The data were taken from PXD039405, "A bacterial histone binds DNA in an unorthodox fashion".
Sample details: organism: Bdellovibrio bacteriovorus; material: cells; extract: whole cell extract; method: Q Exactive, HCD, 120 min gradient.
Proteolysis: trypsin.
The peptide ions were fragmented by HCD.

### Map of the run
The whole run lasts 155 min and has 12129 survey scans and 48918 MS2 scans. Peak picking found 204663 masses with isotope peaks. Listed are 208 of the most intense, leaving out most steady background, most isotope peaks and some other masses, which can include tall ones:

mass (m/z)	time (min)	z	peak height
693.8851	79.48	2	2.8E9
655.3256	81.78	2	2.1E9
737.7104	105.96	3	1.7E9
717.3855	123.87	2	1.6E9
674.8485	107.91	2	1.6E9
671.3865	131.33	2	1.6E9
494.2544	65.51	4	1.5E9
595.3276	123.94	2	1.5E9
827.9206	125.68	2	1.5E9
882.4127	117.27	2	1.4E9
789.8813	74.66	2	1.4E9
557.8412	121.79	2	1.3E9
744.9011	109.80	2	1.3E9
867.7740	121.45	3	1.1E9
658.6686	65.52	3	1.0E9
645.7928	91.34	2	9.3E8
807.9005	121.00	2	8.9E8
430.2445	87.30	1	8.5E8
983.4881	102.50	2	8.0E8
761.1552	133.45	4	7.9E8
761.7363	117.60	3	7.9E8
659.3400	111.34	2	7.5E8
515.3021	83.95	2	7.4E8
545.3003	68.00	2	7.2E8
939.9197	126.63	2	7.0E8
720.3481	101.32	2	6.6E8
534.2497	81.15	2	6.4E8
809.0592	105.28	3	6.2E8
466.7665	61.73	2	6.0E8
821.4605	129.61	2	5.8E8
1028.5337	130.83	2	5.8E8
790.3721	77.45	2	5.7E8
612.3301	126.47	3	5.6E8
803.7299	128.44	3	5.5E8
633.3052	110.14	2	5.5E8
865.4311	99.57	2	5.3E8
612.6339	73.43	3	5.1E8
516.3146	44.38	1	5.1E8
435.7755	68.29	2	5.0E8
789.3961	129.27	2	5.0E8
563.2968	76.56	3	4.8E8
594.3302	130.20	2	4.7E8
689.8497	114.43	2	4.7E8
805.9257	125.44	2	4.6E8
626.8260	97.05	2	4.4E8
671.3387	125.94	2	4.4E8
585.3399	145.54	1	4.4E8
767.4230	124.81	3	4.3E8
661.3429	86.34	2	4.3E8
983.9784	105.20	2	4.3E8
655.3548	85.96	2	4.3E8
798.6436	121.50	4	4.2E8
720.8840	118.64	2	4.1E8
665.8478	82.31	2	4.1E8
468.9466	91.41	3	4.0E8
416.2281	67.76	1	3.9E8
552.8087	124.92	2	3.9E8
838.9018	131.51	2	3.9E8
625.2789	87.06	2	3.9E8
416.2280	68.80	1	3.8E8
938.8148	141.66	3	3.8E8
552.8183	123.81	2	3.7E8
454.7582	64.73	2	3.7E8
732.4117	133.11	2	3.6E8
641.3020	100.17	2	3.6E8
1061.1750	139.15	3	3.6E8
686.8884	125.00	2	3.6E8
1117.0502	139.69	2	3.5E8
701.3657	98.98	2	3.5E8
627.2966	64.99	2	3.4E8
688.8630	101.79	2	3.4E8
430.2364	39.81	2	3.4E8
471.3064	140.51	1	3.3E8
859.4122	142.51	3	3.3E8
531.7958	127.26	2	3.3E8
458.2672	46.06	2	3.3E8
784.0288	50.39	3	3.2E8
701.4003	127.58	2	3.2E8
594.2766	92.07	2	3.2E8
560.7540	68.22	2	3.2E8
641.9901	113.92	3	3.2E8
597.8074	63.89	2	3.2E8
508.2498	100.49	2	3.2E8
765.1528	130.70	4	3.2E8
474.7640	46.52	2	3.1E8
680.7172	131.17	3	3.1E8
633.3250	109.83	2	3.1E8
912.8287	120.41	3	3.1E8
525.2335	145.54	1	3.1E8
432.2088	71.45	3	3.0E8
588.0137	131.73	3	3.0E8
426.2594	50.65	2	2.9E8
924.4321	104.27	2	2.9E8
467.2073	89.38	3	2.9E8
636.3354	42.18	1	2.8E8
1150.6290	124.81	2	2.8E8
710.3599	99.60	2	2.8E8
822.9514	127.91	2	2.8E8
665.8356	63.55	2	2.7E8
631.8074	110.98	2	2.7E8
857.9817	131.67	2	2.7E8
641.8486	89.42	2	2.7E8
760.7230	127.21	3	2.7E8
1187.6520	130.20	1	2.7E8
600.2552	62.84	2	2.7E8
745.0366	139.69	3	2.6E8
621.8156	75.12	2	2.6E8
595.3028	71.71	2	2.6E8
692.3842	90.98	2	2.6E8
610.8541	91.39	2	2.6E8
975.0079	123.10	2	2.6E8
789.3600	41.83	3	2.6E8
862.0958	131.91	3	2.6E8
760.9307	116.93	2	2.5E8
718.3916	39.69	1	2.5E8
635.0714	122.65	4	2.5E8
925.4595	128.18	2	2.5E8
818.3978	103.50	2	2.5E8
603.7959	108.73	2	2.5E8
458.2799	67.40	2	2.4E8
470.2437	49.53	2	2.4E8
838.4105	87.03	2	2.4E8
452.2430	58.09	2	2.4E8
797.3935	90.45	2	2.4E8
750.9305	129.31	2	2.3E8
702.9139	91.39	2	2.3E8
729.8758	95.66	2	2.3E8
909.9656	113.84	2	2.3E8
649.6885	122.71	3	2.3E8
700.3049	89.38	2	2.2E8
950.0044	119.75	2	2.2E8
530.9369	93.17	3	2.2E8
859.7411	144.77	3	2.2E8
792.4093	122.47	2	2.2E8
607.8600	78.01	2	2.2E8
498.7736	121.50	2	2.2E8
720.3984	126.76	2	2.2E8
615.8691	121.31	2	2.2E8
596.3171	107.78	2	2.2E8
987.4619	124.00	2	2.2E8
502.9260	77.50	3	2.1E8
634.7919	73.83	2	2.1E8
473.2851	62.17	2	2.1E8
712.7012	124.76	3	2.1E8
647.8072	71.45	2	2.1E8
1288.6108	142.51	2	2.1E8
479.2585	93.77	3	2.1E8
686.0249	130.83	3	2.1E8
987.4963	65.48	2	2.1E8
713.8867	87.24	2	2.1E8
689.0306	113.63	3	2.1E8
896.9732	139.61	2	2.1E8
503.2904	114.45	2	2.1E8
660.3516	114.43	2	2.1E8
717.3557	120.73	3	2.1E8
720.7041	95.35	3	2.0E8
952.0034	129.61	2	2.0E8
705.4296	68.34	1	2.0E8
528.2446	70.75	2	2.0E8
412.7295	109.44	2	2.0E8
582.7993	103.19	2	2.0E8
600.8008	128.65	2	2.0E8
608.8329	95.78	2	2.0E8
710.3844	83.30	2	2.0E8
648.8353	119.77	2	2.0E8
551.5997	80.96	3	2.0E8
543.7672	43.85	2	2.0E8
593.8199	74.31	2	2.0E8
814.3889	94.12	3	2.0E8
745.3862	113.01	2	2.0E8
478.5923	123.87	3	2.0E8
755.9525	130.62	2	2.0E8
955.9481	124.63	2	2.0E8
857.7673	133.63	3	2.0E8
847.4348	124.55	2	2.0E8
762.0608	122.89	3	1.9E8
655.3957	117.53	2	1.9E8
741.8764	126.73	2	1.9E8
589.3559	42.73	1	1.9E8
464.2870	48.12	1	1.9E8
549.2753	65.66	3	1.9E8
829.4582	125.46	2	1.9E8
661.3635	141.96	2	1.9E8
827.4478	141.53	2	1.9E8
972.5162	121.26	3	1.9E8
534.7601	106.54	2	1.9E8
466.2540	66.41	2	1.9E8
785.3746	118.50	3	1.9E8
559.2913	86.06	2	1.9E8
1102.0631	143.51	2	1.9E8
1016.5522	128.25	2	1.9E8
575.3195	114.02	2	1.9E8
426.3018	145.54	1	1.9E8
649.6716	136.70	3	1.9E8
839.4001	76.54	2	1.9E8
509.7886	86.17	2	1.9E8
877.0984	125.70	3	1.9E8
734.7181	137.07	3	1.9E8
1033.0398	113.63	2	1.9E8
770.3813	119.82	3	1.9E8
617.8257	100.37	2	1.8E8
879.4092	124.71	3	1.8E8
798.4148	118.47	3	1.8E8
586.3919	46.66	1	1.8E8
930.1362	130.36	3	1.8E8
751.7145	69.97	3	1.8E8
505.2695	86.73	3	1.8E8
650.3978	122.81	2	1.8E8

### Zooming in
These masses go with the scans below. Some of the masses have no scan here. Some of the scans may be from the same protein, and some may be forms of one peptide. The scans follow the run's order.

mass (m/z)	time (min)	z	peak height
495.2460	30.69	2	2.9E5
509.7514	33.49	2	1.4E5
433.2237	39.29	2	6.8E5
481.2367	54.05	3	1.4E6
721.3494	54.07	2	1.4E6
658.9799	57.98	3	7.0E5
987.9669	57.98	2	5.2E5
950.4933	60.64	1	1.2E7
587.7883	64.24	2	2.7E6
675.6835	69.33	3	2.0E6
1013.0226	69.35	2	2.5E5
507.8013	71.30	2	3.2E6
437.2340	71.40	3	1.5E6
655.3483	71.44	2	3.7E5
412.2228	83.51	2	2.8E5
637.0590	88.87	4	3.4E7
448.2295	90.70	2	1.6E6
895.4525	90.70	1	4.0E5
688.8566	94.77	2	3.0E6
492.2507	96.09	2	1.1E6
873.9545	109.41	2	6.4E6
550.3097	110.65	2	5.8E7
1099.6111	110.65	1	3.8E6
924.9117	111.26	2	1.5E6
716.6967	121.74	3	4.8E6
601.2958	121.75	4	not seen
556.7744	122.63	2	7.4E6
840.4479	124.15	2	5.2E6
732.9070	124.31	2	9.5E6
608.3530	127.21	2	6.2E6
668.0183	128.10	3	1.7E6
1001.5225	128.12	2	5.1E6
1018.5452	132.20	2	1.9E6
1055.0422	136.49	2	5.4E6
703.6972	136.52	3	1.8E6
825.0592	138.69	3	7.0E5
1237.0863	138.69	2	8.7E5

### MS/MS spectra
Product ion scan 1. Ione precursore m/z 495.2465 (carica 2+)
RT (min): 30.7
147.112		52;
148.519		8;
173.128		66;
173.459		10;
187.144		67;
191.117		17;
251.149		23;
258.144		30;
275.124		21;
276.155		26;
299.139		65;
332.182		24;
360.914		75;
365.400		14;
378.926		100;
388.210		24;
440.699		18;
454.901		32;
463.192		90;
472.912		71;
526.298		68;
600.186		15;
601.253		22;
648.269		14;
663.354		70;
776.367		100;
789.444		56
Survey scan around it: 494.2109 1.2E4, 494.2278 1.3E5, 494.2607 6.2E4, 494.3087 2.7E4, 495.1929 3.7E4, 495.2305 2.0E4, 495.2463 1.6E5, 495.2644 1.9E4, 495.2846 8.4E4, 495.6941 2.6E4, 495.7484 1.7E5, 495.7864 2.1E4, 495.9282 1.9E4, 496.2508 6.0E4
Ions assigned: 147.112: y1 | 258.144: y2-H2O | 276.155: y2 | 299.139: a2 | 332.182: y5++ | 388.210: internal HHI | 526.298: y4 | 601.253: b4 | 663.354: y5
First choice: YYHHIEK
Confidence: 99%
Source protein: DNA ligase (ligA, Q6MRL9)

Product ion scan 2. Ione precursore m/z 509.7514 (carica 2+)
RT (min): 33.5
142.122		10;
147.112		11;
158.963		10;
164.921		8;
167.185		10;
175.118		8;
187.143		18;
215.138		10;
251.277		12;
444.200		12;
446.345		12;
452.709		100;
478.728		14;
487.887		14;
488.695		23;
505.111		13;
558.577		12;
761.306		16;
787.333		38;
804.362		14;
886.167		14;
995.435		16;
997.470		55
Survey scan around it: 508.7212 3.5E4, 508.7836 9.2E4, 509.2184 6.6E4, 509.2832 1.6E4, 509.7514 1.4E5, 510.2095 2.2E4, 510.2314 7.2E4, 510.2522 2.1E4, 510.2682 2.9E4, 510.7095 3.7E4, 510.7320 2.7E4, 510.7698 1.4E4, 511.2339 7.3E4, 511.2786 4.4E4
Ions assigned: -
First choice: no confident match

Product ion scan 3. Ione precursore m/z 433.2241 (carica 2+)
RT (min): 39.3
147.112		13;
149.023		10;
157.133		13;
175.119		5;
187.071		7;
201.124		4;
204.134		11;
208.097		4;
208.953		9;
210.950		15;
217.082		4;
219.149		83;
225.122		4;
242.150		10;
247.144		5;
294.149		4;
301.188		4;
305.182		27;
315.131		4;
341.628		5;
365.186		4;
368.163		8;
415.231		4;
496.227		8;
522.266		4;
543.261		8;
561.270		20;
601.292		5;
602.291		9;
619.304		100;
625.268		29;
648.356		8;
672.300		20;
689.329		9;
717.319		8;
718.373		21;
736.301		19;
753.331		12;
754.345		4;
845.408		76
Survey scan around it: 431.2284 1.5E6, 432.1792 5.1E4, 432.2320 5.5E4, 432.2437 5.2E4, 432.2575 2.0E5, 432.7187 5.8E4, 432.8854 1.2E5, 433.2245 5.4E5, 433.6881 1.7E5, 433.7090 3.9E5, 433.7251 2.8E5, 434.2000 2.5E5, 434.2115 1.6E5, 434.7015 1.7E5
Ions assigned: 147.112: y1 | 187.071: internal GE | 204.134: y2 | 219.149: a2 | 247.144: b2 | 305.182: y3 | 315.131: internal GEQ | 415.231: y4-H2O | 543.261: b5-H2O | 561.270: b5 | 601.292: y6-H2O | 619.304: y6 | 718.373: y7
First choice: FVGEQTGK
Confidence: 99%
Source protein: DNA ligase (ligA, Q6MRL9)
Apparently also in the isolation window: LQEMAM[Oxidation]K/2 at m/z 433.71, with 242.150: b2 | 294.149: y2 | 365.186: y3 | 496.227: y4 | 625.268: y5 | 753.331: y6

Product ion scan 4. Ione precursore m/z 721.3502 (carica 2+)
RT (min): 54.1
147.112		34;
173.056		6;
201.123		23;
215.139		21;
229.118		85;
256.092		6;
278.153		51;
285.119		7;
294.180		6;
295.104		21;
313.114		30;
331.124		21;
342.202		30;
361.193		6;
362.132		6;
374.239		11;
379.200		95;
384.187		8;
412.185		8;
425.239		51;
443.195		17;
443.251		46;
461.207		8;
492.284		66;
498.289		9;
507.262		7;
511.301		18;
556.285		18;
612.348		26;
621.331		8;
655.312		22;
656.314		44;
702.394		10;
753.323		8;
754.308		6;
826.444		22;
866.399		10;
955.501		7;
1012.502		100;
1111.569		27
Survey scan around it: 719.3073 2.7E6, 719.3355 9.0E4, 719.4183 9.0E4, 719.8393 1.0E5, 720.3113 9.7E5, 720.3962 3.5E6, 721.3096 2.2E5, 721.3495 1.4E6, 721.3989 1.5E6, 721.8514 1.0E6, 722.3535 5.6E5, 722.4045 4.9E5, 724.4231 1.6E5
Ions assigned: 147.112: y1 | 173.056: b2 | 313.114: b4-H2O | 331.124: b4 | 374.239: y3 | 412.185: b5-H2O | 511.301: y4 | 556.285: y10++ | 612.348: y5 | 826.444: y7 | 955.501: y8 | 1012.502: y9 | 1111.569: y10
First choice: GDGTVGEDVTHNIK
Confidence: 99%
Source protein: DNA ligase (ligA, Q6MRL9)

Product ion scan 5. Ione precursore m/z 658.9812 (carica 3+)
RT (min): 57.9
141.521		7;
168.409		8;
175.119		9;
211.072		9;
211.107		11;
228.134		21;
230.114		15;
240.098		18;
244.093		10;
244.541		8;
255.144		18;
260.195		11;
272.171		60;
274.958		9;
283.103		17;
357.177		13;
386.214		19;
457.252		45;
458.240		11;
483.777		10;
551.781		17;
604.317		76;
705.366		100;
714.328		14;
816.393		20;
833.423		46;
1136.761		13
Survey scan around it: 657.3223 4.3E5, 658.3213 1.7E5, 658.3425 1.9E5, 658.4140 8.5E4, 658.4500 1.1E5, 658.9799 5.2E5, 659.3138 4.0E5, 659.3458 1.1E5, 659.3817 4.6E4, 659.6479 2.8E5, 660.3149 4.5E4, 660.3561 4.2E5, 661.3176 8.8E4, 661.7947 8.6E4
Ions assigned: 175.119: y1 | 211.107: b2-NH3 | 228.134: b2 | 230.114: internal TQ | 244.093: internal NE | 255.144: y2-NH3 | 272.171: y2 | 357.177: b3 | 386.214: y3 | 457.252: y4 | 604.317: y5 | 705.366: y6 | 816.393: y7-NH3 | 833.423: y7
First choice: LNETQQENGQQTFANPR
Confidence: 99%
Source protein: DNA ligase (ligA, Q6MRL9)

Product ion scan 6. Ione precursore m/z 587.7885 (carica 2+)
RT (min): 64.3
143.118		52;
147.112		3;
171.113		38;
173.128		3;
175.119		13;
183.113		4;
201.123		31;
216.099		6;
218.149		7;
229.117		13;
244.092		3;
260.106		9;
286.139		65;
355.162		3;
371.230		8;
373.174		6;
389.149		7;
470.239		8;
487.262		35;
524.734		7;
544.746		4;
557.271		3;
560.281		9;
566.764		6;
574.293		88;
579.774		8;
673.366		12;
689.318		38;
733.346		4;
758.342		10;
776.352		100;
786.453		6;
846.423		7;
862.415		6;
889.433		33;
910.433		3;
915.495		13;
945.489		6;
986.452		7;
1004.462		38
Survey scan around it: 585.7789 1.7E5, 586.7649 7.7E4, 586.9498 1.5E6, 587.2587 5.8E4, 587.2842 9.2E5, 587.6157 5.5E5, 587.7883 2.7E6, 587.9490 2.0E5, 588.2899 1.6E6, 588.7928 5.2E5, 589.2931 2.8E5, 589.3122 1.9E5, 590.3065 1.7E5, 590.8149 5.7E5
Ions assigned: 143.118: a2 | 171.113: b2 | 173.128: internal LS-CO | 175.119: y1 | 183.113: internal LS-H2O | 201.123: internal LS | 216.099: internal SQ | 229.117: internal LD | 286.139: b3 | 470.239: y4-NH3 | 487.262: y4 | 557.271: y5-NH3 | 574.293: y5 | 689.318: y6 | 758.342: y7-H2O | 776.352: y7 | 889.433: y8 | 986.452: y9-H2O | 1004.462: y9
First choice: GLDLSDSPSQR
Confidence: 99%
Source protein: DNA ligase (ligA, Q6MRL9)

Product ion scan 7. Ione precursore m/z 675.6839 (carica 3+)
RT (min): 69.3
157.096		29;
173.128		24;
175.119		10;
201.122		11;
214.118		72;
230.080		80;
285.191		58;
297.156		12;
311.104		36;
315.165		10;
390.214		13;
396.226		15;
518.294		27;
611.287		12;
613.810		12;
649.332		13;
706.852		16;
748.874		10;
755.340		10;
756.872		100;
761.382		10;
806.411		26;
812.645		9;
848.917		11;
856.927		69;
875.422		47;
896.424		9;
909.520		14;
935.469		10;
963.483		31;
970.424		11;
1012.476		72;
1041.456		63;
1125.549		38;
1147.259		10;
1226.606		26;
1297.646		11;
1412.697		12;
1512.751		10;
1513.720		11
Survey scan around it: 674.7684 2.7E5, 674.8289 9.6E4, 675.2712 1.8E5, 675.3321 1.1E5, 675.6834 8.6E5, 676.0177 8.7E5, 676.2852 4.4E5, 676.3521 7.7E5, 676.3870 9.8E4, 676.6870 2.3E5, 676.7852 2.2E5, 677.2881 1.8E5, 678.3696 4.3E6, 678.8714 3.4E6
Ions assigned: 157.096: b2 | 173.128: internal VT-CO | 175.119: y1 | 201.122: internal VT | 214.118: b3 | 297.156: internal VTN-H2O | 315.165: internal VTN | 396.226: b5-H2O | 518.294: y4 | 613.810: y10++ | 649.332: y11++ | 756.872: y13++ | 761.382: y6 | 806.411: y14++ | 856.927: y15++ | 875.422: y7 | 963.483: y18++ | 1012.476: y8 | 1125.549: y9 | 1226.606: y10 | 1297.646: y11 | 1512.751: y13
First choice: VGGVTVTNATLHNQDEITR
Confidence: 99%
Source protein: DNA ligase (ligA, Q6MRL9)

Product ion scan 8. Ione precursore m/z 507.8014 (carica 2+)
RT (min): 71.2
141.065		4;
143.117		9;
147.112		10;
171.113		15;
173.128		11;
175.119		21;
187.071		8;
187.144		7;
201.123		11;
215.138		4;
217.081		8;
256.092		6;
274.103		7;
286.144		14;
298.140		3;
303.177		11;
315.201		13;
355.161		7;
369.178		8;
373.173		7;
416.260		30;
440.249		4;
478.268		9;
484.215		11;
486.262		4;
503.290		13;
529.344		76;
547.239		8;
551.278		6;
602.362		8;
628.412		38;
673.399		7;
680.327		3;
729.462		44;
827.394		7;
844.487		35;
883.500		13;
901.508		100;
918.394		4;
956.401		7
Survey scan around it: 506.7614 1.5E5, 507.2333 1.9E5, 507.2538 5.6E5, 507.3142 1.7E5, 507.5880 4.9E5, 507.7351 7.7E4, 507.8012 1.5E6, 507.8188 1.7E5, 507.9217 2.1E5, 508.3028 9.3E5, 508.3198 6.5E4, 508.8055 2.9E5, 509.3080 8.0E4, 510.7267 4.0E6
Ions assigned: 143.117: a2 | 171.113: b2 | 173.128: internal TV-CO | 175.119: y1 | 201.123: internal TV | 217.081: internal DT | 256.092: internal GDT-H2O | 274.103: internal GDT | 303.177: y2 | 369.178: b4-H2O | 373.173: internal GDTV | 416.260: y3 | 529.344: y4 | 628.412: y5 | 729.462: y6 | 844.487: y7 | 883.500: y8-H2O | 901.508: y8
First choice: IGDTVIIQR
Confidence: 99%
Source protein: DNA ligase (ligA, Q6MRL9)

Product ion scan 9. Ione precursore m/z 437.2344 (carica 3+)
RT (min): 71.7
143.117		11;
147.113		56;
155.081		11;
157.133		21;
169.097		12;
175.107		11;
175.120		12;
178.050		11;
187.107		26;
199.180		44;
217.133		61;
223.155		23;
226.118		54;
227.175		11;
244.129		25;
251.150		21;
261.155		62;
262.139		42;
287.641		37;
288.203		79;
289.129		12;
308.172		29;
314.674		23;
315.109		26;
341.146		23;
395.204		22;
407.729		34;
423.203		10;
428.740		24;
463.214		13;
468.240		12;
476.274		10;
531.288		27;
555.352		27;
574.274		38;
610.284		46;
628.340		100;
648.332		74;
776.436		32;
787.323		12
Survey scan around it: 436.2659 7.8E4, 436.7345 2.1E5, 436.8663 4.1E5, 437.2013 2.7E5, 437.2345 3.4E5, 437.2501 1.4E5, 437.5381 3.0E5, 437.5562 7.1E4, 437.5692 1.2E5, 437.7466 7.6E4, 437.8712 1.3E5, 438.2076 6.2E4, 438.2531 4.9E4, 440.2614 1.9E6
Ions assigned: 147.113: y1 | 223.155: a2 | 244.129: y2-H2O | 251.150: b2 | 262.139: y2 | 287.641: b5++ | 468.240: b8++ | 476.274: y4 | 574.274: b5
First choice: HLADHFLTIDK
Confidence: 99%
Source protein: DNA ligase (ligA, Q6MRL9)

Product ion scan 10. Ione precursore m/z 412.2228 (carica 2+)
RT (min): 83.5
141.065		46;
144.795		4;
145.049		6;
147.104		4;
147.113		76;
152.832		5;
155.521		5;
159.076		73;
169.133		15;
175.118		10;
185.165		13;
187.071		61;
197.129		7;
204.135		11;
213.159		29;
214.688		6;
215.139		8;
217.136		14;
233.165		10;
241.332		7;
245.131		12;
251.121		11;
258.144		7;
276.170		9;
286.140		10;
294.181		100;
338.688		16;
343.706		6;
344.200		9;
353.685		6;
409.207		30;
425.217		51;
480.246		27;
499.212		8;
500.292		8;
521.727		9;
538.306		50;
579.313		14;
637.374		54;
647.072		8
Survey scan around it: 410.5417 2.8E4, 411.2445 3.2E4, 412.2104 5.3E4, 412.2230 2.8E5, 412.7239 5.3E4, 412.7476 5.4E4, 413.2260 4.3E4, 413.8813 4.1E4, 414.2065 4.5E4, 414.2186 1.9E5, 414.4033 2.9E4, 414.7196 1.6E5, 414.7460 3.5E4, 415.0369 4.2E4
Ions assigned: 147.113: y1 | 159.076: a2 | 185.165: internal VL-CO | 187.071: b2 | 213.159: internal VL | 217.136: internal LM-CO | 245.131: internal LM | 258.144: a3 | 276.170: y2-H2O | 286.140: b3 | 294.181: y2 | 344.200: internal VLM | 425.217: y3 | 538.306: y4 | 637.374: y5
First choice: GEVLMFK
Confidence: 99%
Source protein: DNA ligase (ligA, Q6MRL9)

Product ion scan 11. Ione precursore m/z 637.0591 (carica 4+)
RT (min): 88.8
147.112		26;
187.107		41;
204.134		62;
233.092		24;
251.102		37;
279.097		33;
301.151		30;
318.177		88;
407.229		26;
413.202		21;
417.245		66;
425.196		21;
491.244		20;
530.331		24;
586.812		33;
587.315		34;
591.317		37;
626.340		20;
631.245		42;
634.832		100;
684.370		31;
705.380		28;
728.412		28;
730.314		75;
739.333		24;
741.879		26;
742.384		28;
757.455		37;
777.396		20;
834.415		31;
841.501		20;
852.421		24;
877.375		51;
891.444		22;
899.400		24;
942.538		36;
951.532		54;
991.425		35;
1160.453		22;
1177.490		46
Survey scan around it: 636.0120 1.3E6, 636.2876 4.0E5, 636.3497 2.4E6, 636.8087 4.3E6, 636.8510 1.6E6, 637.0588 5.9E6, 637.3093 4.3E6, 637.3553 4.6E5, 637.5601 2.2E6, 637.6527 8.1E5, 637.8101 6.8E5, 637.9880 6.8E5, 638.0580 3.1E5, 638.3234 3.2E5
Ions assigned: -
First choice: not identified

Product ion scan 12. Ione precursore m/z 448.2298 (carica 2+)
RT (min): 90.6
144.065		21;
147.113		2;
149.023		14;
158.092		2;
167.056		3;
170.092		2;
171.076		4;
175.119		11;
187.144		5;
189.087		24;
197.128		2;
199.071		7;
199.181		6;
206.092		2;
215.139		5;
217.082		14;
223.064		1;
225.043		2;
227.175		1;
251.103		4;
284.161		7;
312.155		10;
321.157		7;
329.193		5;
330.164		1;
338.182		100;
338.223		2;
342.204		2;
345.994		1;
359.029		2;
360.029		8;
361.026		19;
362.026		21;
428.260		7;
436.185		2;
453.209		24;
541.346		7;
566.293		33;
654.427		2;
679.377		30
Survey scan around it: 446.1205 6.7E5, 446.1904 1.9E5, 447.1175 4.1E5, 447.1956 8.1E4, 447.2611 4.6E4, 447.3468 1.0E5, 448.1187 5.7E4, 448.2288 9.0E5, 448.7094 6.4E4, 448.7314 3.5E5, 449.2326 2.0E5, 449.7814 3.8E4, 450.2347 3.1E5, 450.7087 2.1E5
Ions assigned: 158.092: y1-NH3 | 175.119: y1 | 187.144: internal TL-CO | 189.087: a2 | 197.128: internal TL-H2O | 199.071: b2-H2O | 199.181: internal LL-CO | 215.139: internal TL | 217.082: b2 | 227.175: internal LL | 312.155: b3-H2O | 321.157: y2-NH3 | 330.164: b3 | 338.182: y2 | 342.204: internal LLD | 436.185: y3-NH3 | 453.209: y3 | 566.293: y4 | 679.377: y5
First choice: DTLLDYR
Confidence: 99%
Source protein: HemG protein (hemG, Q6MHT4)

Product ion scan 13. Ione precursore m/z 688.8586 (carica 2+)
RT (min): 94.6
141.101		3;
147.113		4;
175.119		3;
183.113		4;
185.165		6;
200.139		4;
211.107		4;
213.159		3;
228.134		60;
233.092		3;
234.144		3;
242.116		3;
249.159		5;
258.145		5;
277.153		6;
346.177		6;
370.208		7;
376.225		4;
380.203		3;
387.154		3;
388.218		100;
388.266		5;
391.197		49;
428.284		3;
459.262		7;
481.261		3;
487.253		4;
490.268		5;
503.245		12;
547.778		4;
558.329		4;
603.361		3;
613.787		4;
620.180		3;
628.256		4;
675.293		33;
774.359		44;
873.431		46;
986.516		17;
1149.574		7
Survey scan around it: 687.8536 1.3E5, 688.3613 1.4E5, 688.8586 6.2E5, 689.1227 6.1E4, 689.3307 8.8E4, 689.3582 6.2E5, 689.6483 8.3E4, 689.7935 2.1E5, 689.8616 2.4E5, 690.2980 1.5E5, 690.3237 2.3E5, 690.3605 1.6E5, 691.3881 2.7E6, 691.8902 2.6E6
Ions assigned: 147.113: y1 | 185.165: internal LV-CO | 200.139: a2 | 211.107: b2-NH3 | 213.159: internal LV | 228.134: b2 | 234.144: y2 | 249.159: internal YL-CO | 277.153: internal YL | 370.208: y4-H2O | 376.225: internal YLV | 388.218: y4 | 391.197: b3 | 487.253: b4-NH3 | 490.268: internal NYLV | 503.245: y5 | 675.293: y7 | 774.359: y8 | 873.431: y9 | 986.516: y10 | 1149.574: y11
First choice: LNYLVVGDDPGSK
Confidence: 99%
Source protein: DNA ligase (ligA, Q6MRL9)

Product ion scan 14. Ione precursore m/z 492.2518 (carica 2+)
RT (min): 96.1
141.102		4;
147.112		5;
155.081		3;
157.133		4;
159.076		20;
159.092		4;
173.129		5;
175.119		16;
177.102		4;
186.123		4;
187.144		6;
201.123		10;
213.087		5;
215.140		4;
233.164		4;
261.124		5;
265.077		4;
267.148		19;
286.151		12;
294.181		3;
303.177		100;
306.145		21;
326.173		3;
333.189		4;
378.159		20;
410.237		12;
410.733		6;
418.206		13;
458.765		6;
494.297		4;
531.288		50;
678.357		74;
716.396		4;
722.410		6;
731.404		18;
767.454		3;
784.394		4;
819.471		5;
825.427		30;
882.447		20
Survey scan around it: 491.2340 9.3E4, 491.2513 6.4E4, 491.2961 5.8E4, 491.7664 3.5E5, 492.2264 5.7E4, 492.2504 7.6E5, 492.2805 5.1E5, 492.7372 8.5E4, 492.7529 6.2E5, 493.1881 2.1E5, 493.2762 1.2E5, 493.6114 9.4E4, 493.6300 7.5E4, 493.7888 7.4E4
Ions assigned: 159.076: b2 | 175.119: y1 | 286.151: y2-NH3 | 303.177: y2 | 306.145: b3 | 418.206: y3 | 531.288: y4 | 678.357: y5 | 825.427: y6 | 882.447: y7
First choice: TGFFLDQR
Confidence: 99%
Source protein: Putative methyltransferase (Bd0926, Q6MPD1)

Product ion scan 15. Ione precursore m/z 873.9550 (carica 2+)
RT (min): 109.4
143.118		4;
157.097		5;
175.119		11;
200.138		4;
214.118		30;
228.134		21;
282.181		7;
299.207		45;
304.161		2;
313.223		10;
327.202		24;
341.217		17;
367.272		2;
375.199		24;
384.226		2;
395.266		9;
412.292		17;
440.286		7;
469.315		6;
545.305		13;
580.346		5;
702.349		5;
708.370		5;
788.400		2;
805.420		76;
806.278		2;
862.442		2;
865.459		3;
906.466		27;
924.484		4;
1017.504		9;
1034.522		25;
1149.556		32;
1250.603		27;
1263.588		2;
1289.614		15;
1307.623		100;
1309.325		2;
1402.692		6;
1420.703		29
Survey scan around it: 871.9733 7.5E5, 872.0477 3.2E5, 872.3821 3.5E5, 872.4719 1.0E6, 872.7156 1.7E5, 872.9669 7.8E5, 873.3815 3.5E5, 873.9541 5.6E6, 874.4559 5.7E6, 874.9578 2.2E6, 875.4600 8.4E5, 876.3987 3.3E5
Ions assigned: 157.097: b2 | 175.119: y1 | 214.118: b3 | 228.134: internal GGL | 299.207: a4 | 304.161: y2 | 327.202: b4 | 341.217: internal GGLL | 375.199: y3 | 412.292: a5 | 440.286: b5 | 545.305: y5 | 580.346: b7-H2O | 702.349: y13-NH3++ | 708.370: y6 | 788.400: y7-NH3 | 805.420: y7 | 906.466: y8 | 924.484: b10-H2O | 1017.504: y9-NH3 | 1034.522: y9 | 1149.556: y10 | 1250.603: y11 | 1289.614: y12-H2O | 1307.623: y12 | 1402.692: y13-H2O | 1420.703: y13
First choice: VGGLLGTDQTPYGIAER
Confidence: 99%
Source protein: HemG protein (hemG, Q6MHT4)

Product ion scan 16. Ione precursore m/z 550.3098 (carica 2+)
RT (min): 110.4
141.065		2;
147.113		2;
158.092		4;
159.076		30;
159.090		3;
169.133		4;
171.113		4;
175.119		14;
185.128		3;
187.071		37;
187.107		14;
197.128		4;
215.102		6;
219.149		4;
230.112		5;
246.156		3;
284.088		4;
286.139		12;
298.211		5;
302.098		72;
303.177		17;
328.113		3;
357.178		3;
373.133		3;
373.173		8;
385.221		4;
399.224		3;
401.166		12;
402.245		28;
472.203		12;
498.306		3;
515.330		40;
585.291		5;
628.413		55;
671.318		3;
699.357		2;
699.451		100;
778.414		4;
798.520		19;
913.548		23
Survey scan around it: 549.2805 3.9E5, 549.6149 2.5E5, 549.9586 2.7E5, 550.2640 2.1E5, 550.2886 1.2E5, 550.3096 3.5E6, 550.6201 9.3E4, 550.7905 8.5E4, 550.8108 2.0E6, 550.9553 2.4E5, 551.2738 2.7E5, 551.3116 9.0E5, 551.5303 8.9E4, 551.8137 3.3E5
Ions assigned: 158.092: y1-NH3 | 159.076: a2 | 171.113: internal VA | 175.119: y1 | 185.128: internal AL | 187.071: b2 | 187.107: internal DV-CO | 215.102: internal DV | 246.156: y2 | 284.088: b3-H2O | 286.139: internal ADV | 298.211: internal ALL | 302.098: b3 | 303.177: y3 | 357.178: internal ADVA | 373.173: a4 | 385.221: y4-NH3 | 399.224: internal DVAL | 401.166: b4 | 402.245: y4 | 472.203: b5 | 498.306: y5-NH3 | 515.330: y5 | 585.291: b6 | 628.413: y6 | 699.451: y7 | 798.520: y8 | 913.548: y9
First choice: DADVALLVGAR
Confidence: 90%
Other candidates: LQDDLGLVAR (confidence 5%)

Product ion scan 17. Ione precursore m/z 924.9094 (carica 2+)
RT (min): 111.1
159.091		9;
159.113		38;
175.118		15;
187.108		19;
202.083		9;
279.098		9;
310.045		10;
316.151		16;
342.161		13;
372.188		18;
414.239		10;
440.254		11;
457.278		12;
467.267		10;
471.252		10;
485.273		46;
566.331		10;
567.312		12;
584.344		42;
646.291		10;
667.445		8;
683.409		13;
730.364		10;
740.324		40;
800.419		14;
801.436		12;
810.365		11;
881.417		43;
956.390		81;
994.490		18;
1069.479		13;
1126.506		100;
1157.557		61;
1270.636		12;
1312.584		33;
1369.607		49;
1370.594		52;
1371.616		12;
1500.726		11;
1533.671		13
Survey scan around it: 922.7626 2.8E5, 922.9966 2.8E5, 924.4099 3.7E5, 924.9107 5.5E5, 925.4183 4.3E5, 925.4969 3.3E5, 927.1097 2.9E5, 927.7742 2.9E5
Ions assigned: -
First choice: none found

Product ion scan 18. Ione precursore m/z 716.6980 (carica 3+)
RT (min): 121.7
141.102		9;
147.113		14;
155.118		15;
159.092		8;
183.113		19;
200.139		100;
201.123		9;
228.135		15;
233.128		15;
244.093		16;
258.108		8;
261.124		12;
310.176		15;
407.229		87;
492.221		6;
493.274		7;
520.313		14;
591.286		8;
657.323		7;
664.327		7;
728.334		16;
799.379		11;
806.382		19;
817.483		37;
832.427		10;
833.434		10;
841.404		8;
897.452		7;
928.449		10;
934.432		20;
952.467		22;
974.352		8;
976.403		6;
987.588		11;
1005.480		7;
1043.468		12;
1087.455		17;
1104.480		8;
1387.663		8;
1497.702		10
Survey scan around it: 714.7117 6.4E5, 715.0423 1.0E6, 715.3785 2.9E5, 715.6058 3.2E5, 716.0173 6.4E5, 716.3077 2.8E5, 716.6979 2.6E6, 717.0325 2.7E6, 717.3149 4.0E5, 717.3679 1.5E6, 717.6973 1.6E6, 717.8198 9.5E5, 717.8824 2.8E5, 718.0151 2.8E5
Ions assigned: 147.113: y1 | 183.113: internal TV-H2O | 200.139: a2 | 201.123: internal TV | 228.135: b2 | 233.128: internal PY-CO | 258.108: internal QE | 261.124: internal PY | 310.176: y2 | 407.229: y3 | 520.313: y4 | 806.382: b14-NH3++ | 817.483: y7 | 832.427: y14++ | 952.467: y16-NH3++ | 987.588: y9
First choice: NIQEYFNDHGIPTVLPYK
Confidence: 90%
Source protein: DNA ligase (ligA, Q6MRL9)

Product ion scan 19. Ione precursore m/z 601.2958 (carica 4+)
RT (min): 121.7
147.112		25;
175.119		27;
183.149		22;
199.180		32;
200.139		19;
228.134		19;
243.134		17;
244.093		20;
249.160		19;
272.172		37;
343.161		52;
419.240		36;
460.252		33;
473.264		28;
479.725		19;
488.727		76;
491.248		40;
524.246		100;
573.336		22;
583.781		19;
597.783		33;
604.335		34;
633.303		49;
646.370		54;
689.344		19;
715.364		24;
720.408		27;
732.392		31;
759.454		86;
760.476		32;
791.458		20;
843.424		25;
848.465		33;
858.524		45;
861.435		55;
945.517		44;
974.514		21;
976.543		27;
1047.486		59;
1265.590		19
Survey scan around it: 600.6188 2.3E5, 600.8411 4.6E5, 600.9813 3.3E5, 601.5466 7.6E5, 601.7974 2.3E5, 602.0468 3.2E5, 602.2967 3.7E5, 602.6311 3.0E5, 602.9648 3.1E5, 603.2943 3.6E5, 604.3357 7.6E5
Ions assigned: 147.112: y1 | 200.139: internal LN-CO | 228.134: internal LN | 243.134: internal LE | 479.725: b9-H2O++ | 488.727: b9++ | 491.248: y4 | 524.246: b10++ | 597.783: b11++ | 604.335: y5 | 633.303: b12++ | 689.344: b6 | 715.364: y6-NH3 | 732.392: y6 | 843.424: b8-H2O | 861.435: b8 | 974.514: y8 | 1047.486: b10 | 1265.590: b12
First choice: TVHHDVATDAFAYLEQLNTEK
Confidence: 99%
Source protein: Putative methyltransferase (Bd0926, Q6MPD1)
Apparently also in the isolation window: VDQVLNLFPR/2 at m/z 600.84, with 175.119: y1 | 272.172: y2 | 343.161: b3 | 419.240: y3 | 646.370: y5 | 759.454: y6 | 858.524: y7

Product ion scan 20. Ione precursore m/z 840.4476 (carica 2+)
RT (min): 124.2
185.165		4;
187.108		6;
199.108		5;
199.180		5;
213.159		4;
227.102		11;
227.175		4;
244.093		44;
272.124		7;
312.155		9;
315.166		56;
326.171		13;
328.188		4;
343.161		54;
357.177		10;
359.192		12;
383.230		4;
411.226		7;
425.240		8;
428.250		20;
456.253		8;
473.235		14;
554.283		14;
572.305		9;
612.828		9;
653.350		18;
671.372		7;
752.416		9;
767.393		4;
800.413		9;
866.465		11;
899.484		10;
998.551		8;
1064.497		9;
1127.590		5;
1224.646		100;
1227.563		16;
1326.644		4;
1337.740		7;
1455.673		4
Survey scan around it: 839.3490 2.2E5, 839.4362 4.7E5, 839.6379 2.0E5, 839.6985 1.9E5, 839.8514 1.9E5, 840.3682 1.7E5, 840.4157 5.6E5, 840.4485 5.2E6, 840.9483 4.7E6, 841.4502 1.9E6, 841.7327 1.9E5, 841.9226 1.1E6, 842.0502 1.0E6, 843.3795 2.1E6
Ions assigned: 185.165: internal VI-CO | 199.108: internal PE-CO | 213.159: internal VI | 227.102: internal PE | 244.093: b3 | 272.124: internal GDV | 315.166: a4 | 326.171: internal PEV | 328.188: internal DVI | 343.161: b4 | 359.192: y3 | 425.240: internal DVIP | 473.235: y4 | 554.283: internal PEVVE | 572.305: y5 | 612.828: y11++ | 653.350: internal PEVVEV | 671.372: y6 | 800.413: y7 | 899.484: y8 | 998.551: y9 | 1127.590: y10 | 1224.646: y11 | 1337.740: y12
First choice: AGDVIPEVVEVVNPDK
Confidence: 99%
Source protein: DNA ligase (ligA, Q6MRL9)

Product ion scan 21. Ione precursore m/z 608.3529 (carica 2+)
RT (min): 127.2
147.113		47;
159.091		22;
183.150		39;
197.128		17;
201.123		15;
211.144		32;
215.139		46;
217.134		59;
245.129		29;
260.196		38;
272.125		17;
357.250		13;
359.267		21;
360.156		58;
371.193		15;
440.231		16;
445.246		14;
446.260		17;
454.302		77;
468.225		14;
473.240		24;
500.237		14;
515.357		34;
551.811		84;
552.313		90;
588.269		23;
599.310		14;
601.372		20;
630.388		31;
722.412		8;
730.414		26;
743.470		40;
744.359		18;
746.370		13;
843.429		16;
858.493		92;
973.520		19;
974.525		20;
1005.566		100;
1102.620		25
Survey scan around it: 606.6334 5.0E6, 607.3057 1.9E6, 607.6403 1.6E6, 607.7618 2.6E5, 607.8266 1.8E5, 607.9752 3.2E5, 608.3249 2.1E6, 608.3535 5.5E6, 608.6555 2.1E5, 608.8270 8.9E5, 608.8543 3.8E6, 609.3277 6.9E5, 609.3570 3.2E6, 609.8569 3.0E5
Ions assigned: 147.113: y1 | 183.150: a2 | 211.144: b2 | 217.134: internal PF-CO | 245.129: internal PF | 260.196: y2 | 272.125: internal DGV | 359.267: y3 | 360.156: internal PFD | 371.193: internal DGVV | 445.246: a4 | 473.240: b4 | 515.357: y5 | 551.811: y10++ | 552.313: y10++ isotope | 588.269: internal PFDID | 630.388: y6 | 743.470: y7 | 858.493: y8 | 1005.566: y9 | 1102.620: y10
First choice: LPFDIDGVVIK
Confidence: 99%
Source protein: DNA ligase (ligA, Q6MRL9)
Apparently also in the isolation window: ELGWEFPPLK/2 at m/z 608.32, with 357.250: y3 | 454.302: y4 | 601.372: y5 | 730.414: y6 | 973.520: y8

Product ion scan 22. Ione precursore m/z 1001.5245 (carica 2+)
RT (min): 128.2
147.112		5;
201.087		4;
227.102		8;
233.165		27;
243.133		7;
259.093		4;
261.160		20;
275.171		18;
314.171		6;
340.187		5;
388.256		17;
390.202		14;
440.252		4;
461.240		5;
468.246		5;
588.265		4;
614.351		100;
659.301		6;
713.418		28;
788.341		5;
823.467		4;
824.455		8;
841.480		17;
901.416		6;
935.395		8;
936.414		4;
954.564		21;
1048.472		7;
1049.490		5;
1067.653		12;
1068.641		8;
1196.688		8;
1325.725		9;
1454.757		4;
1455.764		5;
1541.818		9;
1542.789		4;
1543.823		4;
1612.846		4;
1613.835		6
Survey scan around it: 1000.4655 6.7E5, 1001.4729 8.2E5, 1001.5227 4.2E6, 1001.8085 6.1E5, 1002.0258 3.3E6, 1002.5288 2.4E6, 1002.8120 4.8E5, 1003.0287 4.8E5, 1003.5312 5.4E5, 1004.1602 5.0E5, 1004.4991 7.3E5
Ions assigned: 147.112: y1 | 201.087: internal EA | 227.102: internal PE | 233.165: a2 | 243.133: internal LE | 259.093: internal EE | 261.160: b2 | 275.171: y3 | 314.171: internal LEA | 340.187: internal PEI | 388.256: y4 | 390.202: b3 | 461.240: b4 | 468.246: internal PEIGA | 614.351: y6 | 659.301: b6-H2O | 713.418: y7 | 788.341: b7-H2O | 823.467: y8-H2O | 824.455: y8-NH3 | 841.480: y8 | 935.395: b8 | 954.564: y9 | 1048.472: b9 | 1067.653: y10 | 1196.688: y11 | 1325.725: y12 | 1454.757: y13 | 1455.764: y13 isotope | 1541.818: y14 | 1612.846: y15
First choice: FLEASEEELLQVPEIGAK
Confidence: 99%
Source protein: DNA ligase (ligA, Q6MRL9)

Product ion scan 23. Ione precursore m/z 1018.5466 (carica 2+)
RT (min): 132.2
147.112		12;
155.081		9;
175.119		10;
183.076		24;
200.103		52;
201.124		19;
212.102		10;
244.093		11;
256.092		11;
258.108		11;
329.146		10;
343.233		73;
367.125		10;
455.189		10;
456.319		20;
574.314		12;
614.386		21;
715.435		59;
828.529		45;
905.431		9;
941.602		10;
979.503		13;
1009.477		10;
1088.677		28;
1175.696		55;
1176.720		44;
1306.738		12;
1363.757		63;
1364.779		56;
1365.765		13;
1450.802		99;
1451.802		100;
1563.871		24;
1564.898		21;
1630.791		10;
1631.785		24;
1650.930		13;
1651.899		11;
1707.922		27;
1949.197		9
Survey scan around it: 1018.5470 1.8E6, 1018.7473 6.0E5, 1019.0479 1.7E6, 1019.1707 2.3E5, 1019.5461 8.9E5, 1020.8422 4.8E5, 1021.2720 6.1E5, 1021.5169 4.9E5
Ions assigned: 147.112: y1 | 183.076: b2-NH3 | 200.103: b2 | 201.124: internal SL | 258.108: internal QE | 329.146: b3 | 343.233: y3 | 455.189: b5-H2O | 456.319: y4 | 614.386: y6 | 715.435: y7 | 828.529: y8 | 941.602: y9 | 1088.677: y10 | 1175.696: y11 | 1306.738: y12 | 1363.757: y13 | 1450.802: y14 | 1451.802: y14 isotope | 1563.871: y15 | 1650.930: y16 | 1707.922: y17
First choice: AQEGSLSGMSFLITGTLPVK
Confidence: 90%
Source protein: DNA ligase (ligA, Q6MRL9)

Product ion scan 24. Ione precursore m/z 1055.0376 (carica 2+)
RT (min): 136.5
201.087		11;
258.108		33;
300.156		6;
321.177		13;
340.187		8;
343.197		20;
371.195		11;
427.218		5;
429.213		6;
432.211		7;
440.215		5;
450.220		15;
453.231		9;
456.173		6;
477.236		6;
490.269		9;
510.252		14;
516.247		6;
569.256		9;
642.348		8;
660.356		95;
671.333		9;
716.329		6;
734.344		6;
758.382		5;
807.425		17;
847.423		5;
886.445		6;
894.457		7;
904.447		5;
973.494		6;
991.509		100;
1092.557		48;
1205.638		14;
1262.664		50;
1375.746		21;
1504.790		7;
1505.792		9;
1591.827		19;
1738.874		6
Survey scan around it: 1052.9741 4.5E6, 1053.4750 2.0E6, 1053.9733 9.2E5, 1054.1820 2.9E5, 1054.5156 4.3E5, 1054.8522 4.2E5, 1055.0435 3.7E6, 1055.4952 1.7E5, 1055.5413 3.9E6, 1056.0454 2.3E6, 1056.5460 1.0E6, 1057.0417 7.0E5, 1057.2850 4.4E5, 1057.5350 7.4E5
Ions assigned: 201.087: b2 | 258.108: b3 | 300.156: internal EGL | 321.177: y3 | 340.187: internal PLE | 343.197: a4 | 371.195: b4 | 427.218: internal PLES | 429.213: internal PSFP | 432.211: y4-H2O | 450.220: y4 | 477.236: internal LFSE | 642.348: y6-H2O | 660.356: y6 | 716.329: b7-H2O | 807.425: y7 | 847.423: b8 | 894.457: y8 | 904.447: b9 | 973.494: y9-H2O | 991.509: y9 | 1092.557: y10 | 1205.638: y11 | 1262.664: y12 | 1375.746: y13 | 1504.790: y14 | 1505.792: y14 isotope | 1591.827: y15
First choice: AEGLFSELGLTPSFPLESSK
Confidence: 99%
Source protein: HemG protein (hemG, Q6MHT4)

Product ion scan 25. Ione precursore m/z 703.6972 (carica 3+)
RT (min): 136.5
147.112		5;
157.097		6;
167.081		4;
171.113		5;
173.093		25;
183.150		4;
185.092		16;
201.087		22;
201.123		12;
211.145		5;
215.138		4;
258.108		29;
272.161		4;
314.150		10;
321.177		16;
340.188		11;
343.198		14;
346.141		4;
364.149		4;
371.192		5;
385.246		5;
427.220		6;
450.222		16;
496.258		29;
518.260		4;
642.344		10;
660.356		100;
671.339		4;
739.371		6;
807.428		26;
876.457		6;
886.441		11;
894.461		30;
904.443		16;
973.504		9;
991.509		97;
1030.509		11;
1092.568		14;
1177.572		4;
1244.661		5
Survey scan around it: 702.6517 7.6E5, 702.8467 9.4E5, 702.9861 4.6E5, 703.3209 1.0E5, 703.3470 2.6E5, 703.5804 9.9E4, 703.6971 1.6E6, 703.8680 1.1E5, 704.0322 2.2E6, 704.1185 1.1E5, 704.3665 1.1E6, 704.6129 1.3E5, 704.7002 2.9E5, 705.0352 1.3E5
Same neutral mass as scan 24, at another charge and at about the same time. Shared peaks include that scan's b9, y3, y4, y6, y7, y8, y9 and y10.
Ions assigned: 147.112: y1 | 157.097: internal PS-CO | 167.081: internal PS-H2O | 171.113: internal GL | 173.093: a2 | 183.150: internal PL-CO | 185.092: internal PS | 201.087: b2 | 211.145: internal PL | 215.138: internal LT | 258.108: b3 | 272.161: internal GLT | 321.177: y3 | 340.188: internal PLE | 343.198: a4 | 346.141: internal FSE-H2O | 364.149: internal FSE | 371.192: b4 | 385.246: internal LGLT | 427.220: internal PLES | 450.222: y4 | 496.258: y9++ | 518.260: b5 | 642.344: y6-H2O | 660.356: y6 | 671.339: internal PSFPLE | 807.428: y7 | 876.457: y8-H2O | 886.441: b9-H2O | 894.461: y8 | 904.443: b9 | 973.504: y9-H2O | 991.509: y9 | 1092.568: y10 | 1244.661: y12-H2O
First choice: AEGLFSELGLTPSFPLESSK
Confidence: 99%
Source protein: HemG protein (hemG, Q6MHT4)

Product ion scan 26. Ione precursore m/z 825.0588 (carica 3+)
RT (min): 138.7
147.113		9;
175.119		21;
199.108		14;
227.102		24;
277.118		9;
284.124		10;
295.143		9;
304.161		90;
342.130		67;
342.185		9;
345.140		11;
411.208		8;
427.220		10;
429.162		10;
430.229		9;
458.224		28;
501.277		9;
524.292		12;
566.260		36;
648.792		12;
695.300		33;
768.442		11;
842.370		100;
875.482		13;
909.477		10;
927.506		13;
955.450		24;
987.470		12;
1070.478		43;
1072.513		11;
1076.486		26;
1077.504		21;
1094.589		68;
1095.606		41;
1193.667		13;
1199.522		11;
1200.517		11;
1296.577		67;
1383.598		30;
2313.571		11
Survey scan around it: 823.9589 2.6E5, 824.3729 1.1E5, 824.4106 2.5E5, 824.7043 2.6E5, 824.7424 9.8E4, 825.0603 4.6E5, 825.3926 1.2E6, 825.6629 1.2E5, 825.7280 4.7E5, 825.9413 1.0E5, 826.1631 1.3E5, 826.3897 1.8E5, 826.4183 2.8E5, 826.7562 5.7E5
Ions assigned: 175.119: y1 | 199.108: internal PE-CO | 227.102: internal PE | 277.118: internal FE | 304.161: y2 | 342.130: internal PED | 342.185: b3 | 429.162: internal SPED | 524.292: b5-H2O | 566.260: y4 | 648.792: y10++ | 695.300: y5 | 842.370: y6 | 909.477: b9-H2O | 927.506: b9 | 955.450: y7 | 1070.478: y8 | 1199.522: y9 | 1200.517: y9 isotope | 1296.577: y10 | 1383.598: y11
First choice: LPMLSLANSYSPEDIFEFDER
Confidence: 99%
Source protein: DNA ligase (ligA, Q6MRL9)

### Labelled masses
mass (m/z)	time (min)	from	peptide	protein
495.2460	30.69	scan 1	YYHHIEK	ligA
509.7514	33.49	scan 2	unknown	-
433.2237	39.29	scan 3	FVGEQTGK	ligA
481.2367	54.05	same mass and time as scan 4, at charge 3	GDGTVGEDVTHNIK	ligA
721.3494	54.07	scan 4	GDGTVGEDVTHNIK	ligA
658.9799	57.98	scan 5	LNETQQENGQQTFANPR	ligA
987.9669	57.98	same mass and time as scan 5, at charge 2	LNETQQENGQQTFANPR	ligA
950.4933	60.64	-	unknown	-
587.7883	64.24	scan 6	GLDLSDSPSQR	ligA
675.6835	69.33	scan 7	VGGVTVTNATLHNQDEITR	ligA
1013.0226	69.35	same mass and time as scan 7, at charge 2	VGGVTVTNATLHNQDEITR	ligA
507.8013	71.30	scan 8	IGDTVIIQR	ligA
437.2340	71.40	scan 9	HLADHFLTIDK	ligA
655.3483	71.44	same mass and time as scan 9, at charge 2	HLADHFLTIDK	ligA
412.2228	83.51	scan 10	GEVLMFK	ligA
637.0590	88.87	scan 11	unknown	-
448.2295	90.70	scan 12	DTLLDYR	hemG
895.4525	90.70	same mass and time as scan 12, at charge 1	DTLLDYR	hemG
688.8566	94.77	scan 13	LNYLVVGDDPGSK	ligA
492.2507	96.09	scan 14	TGFFLDQR	Putative methyltransferase (Q6MPD1)
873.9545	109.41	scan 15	VGGLLGTDQTPYGIAER	hemG
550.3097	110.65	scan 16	DADVALLVGAR	-
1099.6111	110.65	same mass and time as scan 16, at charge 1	DADVALLVGAR	-
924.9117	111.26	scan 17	unknown	-
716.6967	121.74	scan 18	NIQEYFNDHGIPTVLPYK	ligA
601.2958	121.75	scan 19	TVHHDVATDAFAYLEQLNTEK	Putative methyltransferase (Q6MPD1)
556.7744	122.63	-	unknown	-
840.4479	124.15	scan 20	AGDVIPEVVEVVNPDK	ligA
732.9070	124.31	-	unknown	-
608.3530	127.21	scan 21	LPFDIDGVVIK	ligA
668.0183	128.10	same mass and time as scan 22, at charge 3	FLEASEEELLQVPEIGAK	ligA
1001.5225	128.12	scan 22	FLEASEEELLQVPEIGAK	ligA
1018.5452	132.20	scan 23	AQEGSLSGMSFLITGTLPVK	ligA
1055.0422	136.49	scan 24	AEGLFSELGLTPSFPLESSK	hemG
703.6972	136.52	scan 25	AEGLFSELGLTPSFPLESSK	hemG
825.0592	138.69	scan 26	LPMLSLANSYSPEDIFEFDER	ligA
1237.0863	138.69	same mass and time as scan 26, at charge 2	LPMLSLANSYSPEDIFEFDER	ligA

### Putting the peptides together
- Scans 1, 3, 4, 5, 6, 7, 8, 9, 10, 13, 18, 20, 21, 22, 23 and 26: 16 peptides of DNA ligase (ligA, Q6MRL9). These scans cover residues 67-77, 93-113, 153-166, 188-194, 200-216, 256-273, 289-295, 300-310, 368-386, 391-415, 539-575, 609-628 and 651-663 of its 684 residues.
- Scans 12, 15, 24 and 25: 3 peptides of HemG protein (hemG, Q6MHT4). These scans cover residues 36-52, 63-82 and 337-343 of its 405 residues.
- Scans 14 and 19: 2 peptides of Putative methyltransferase (Bd0926, Q6MPD1). These scans cover residues 212-219 and 280-300 of its 405 residues.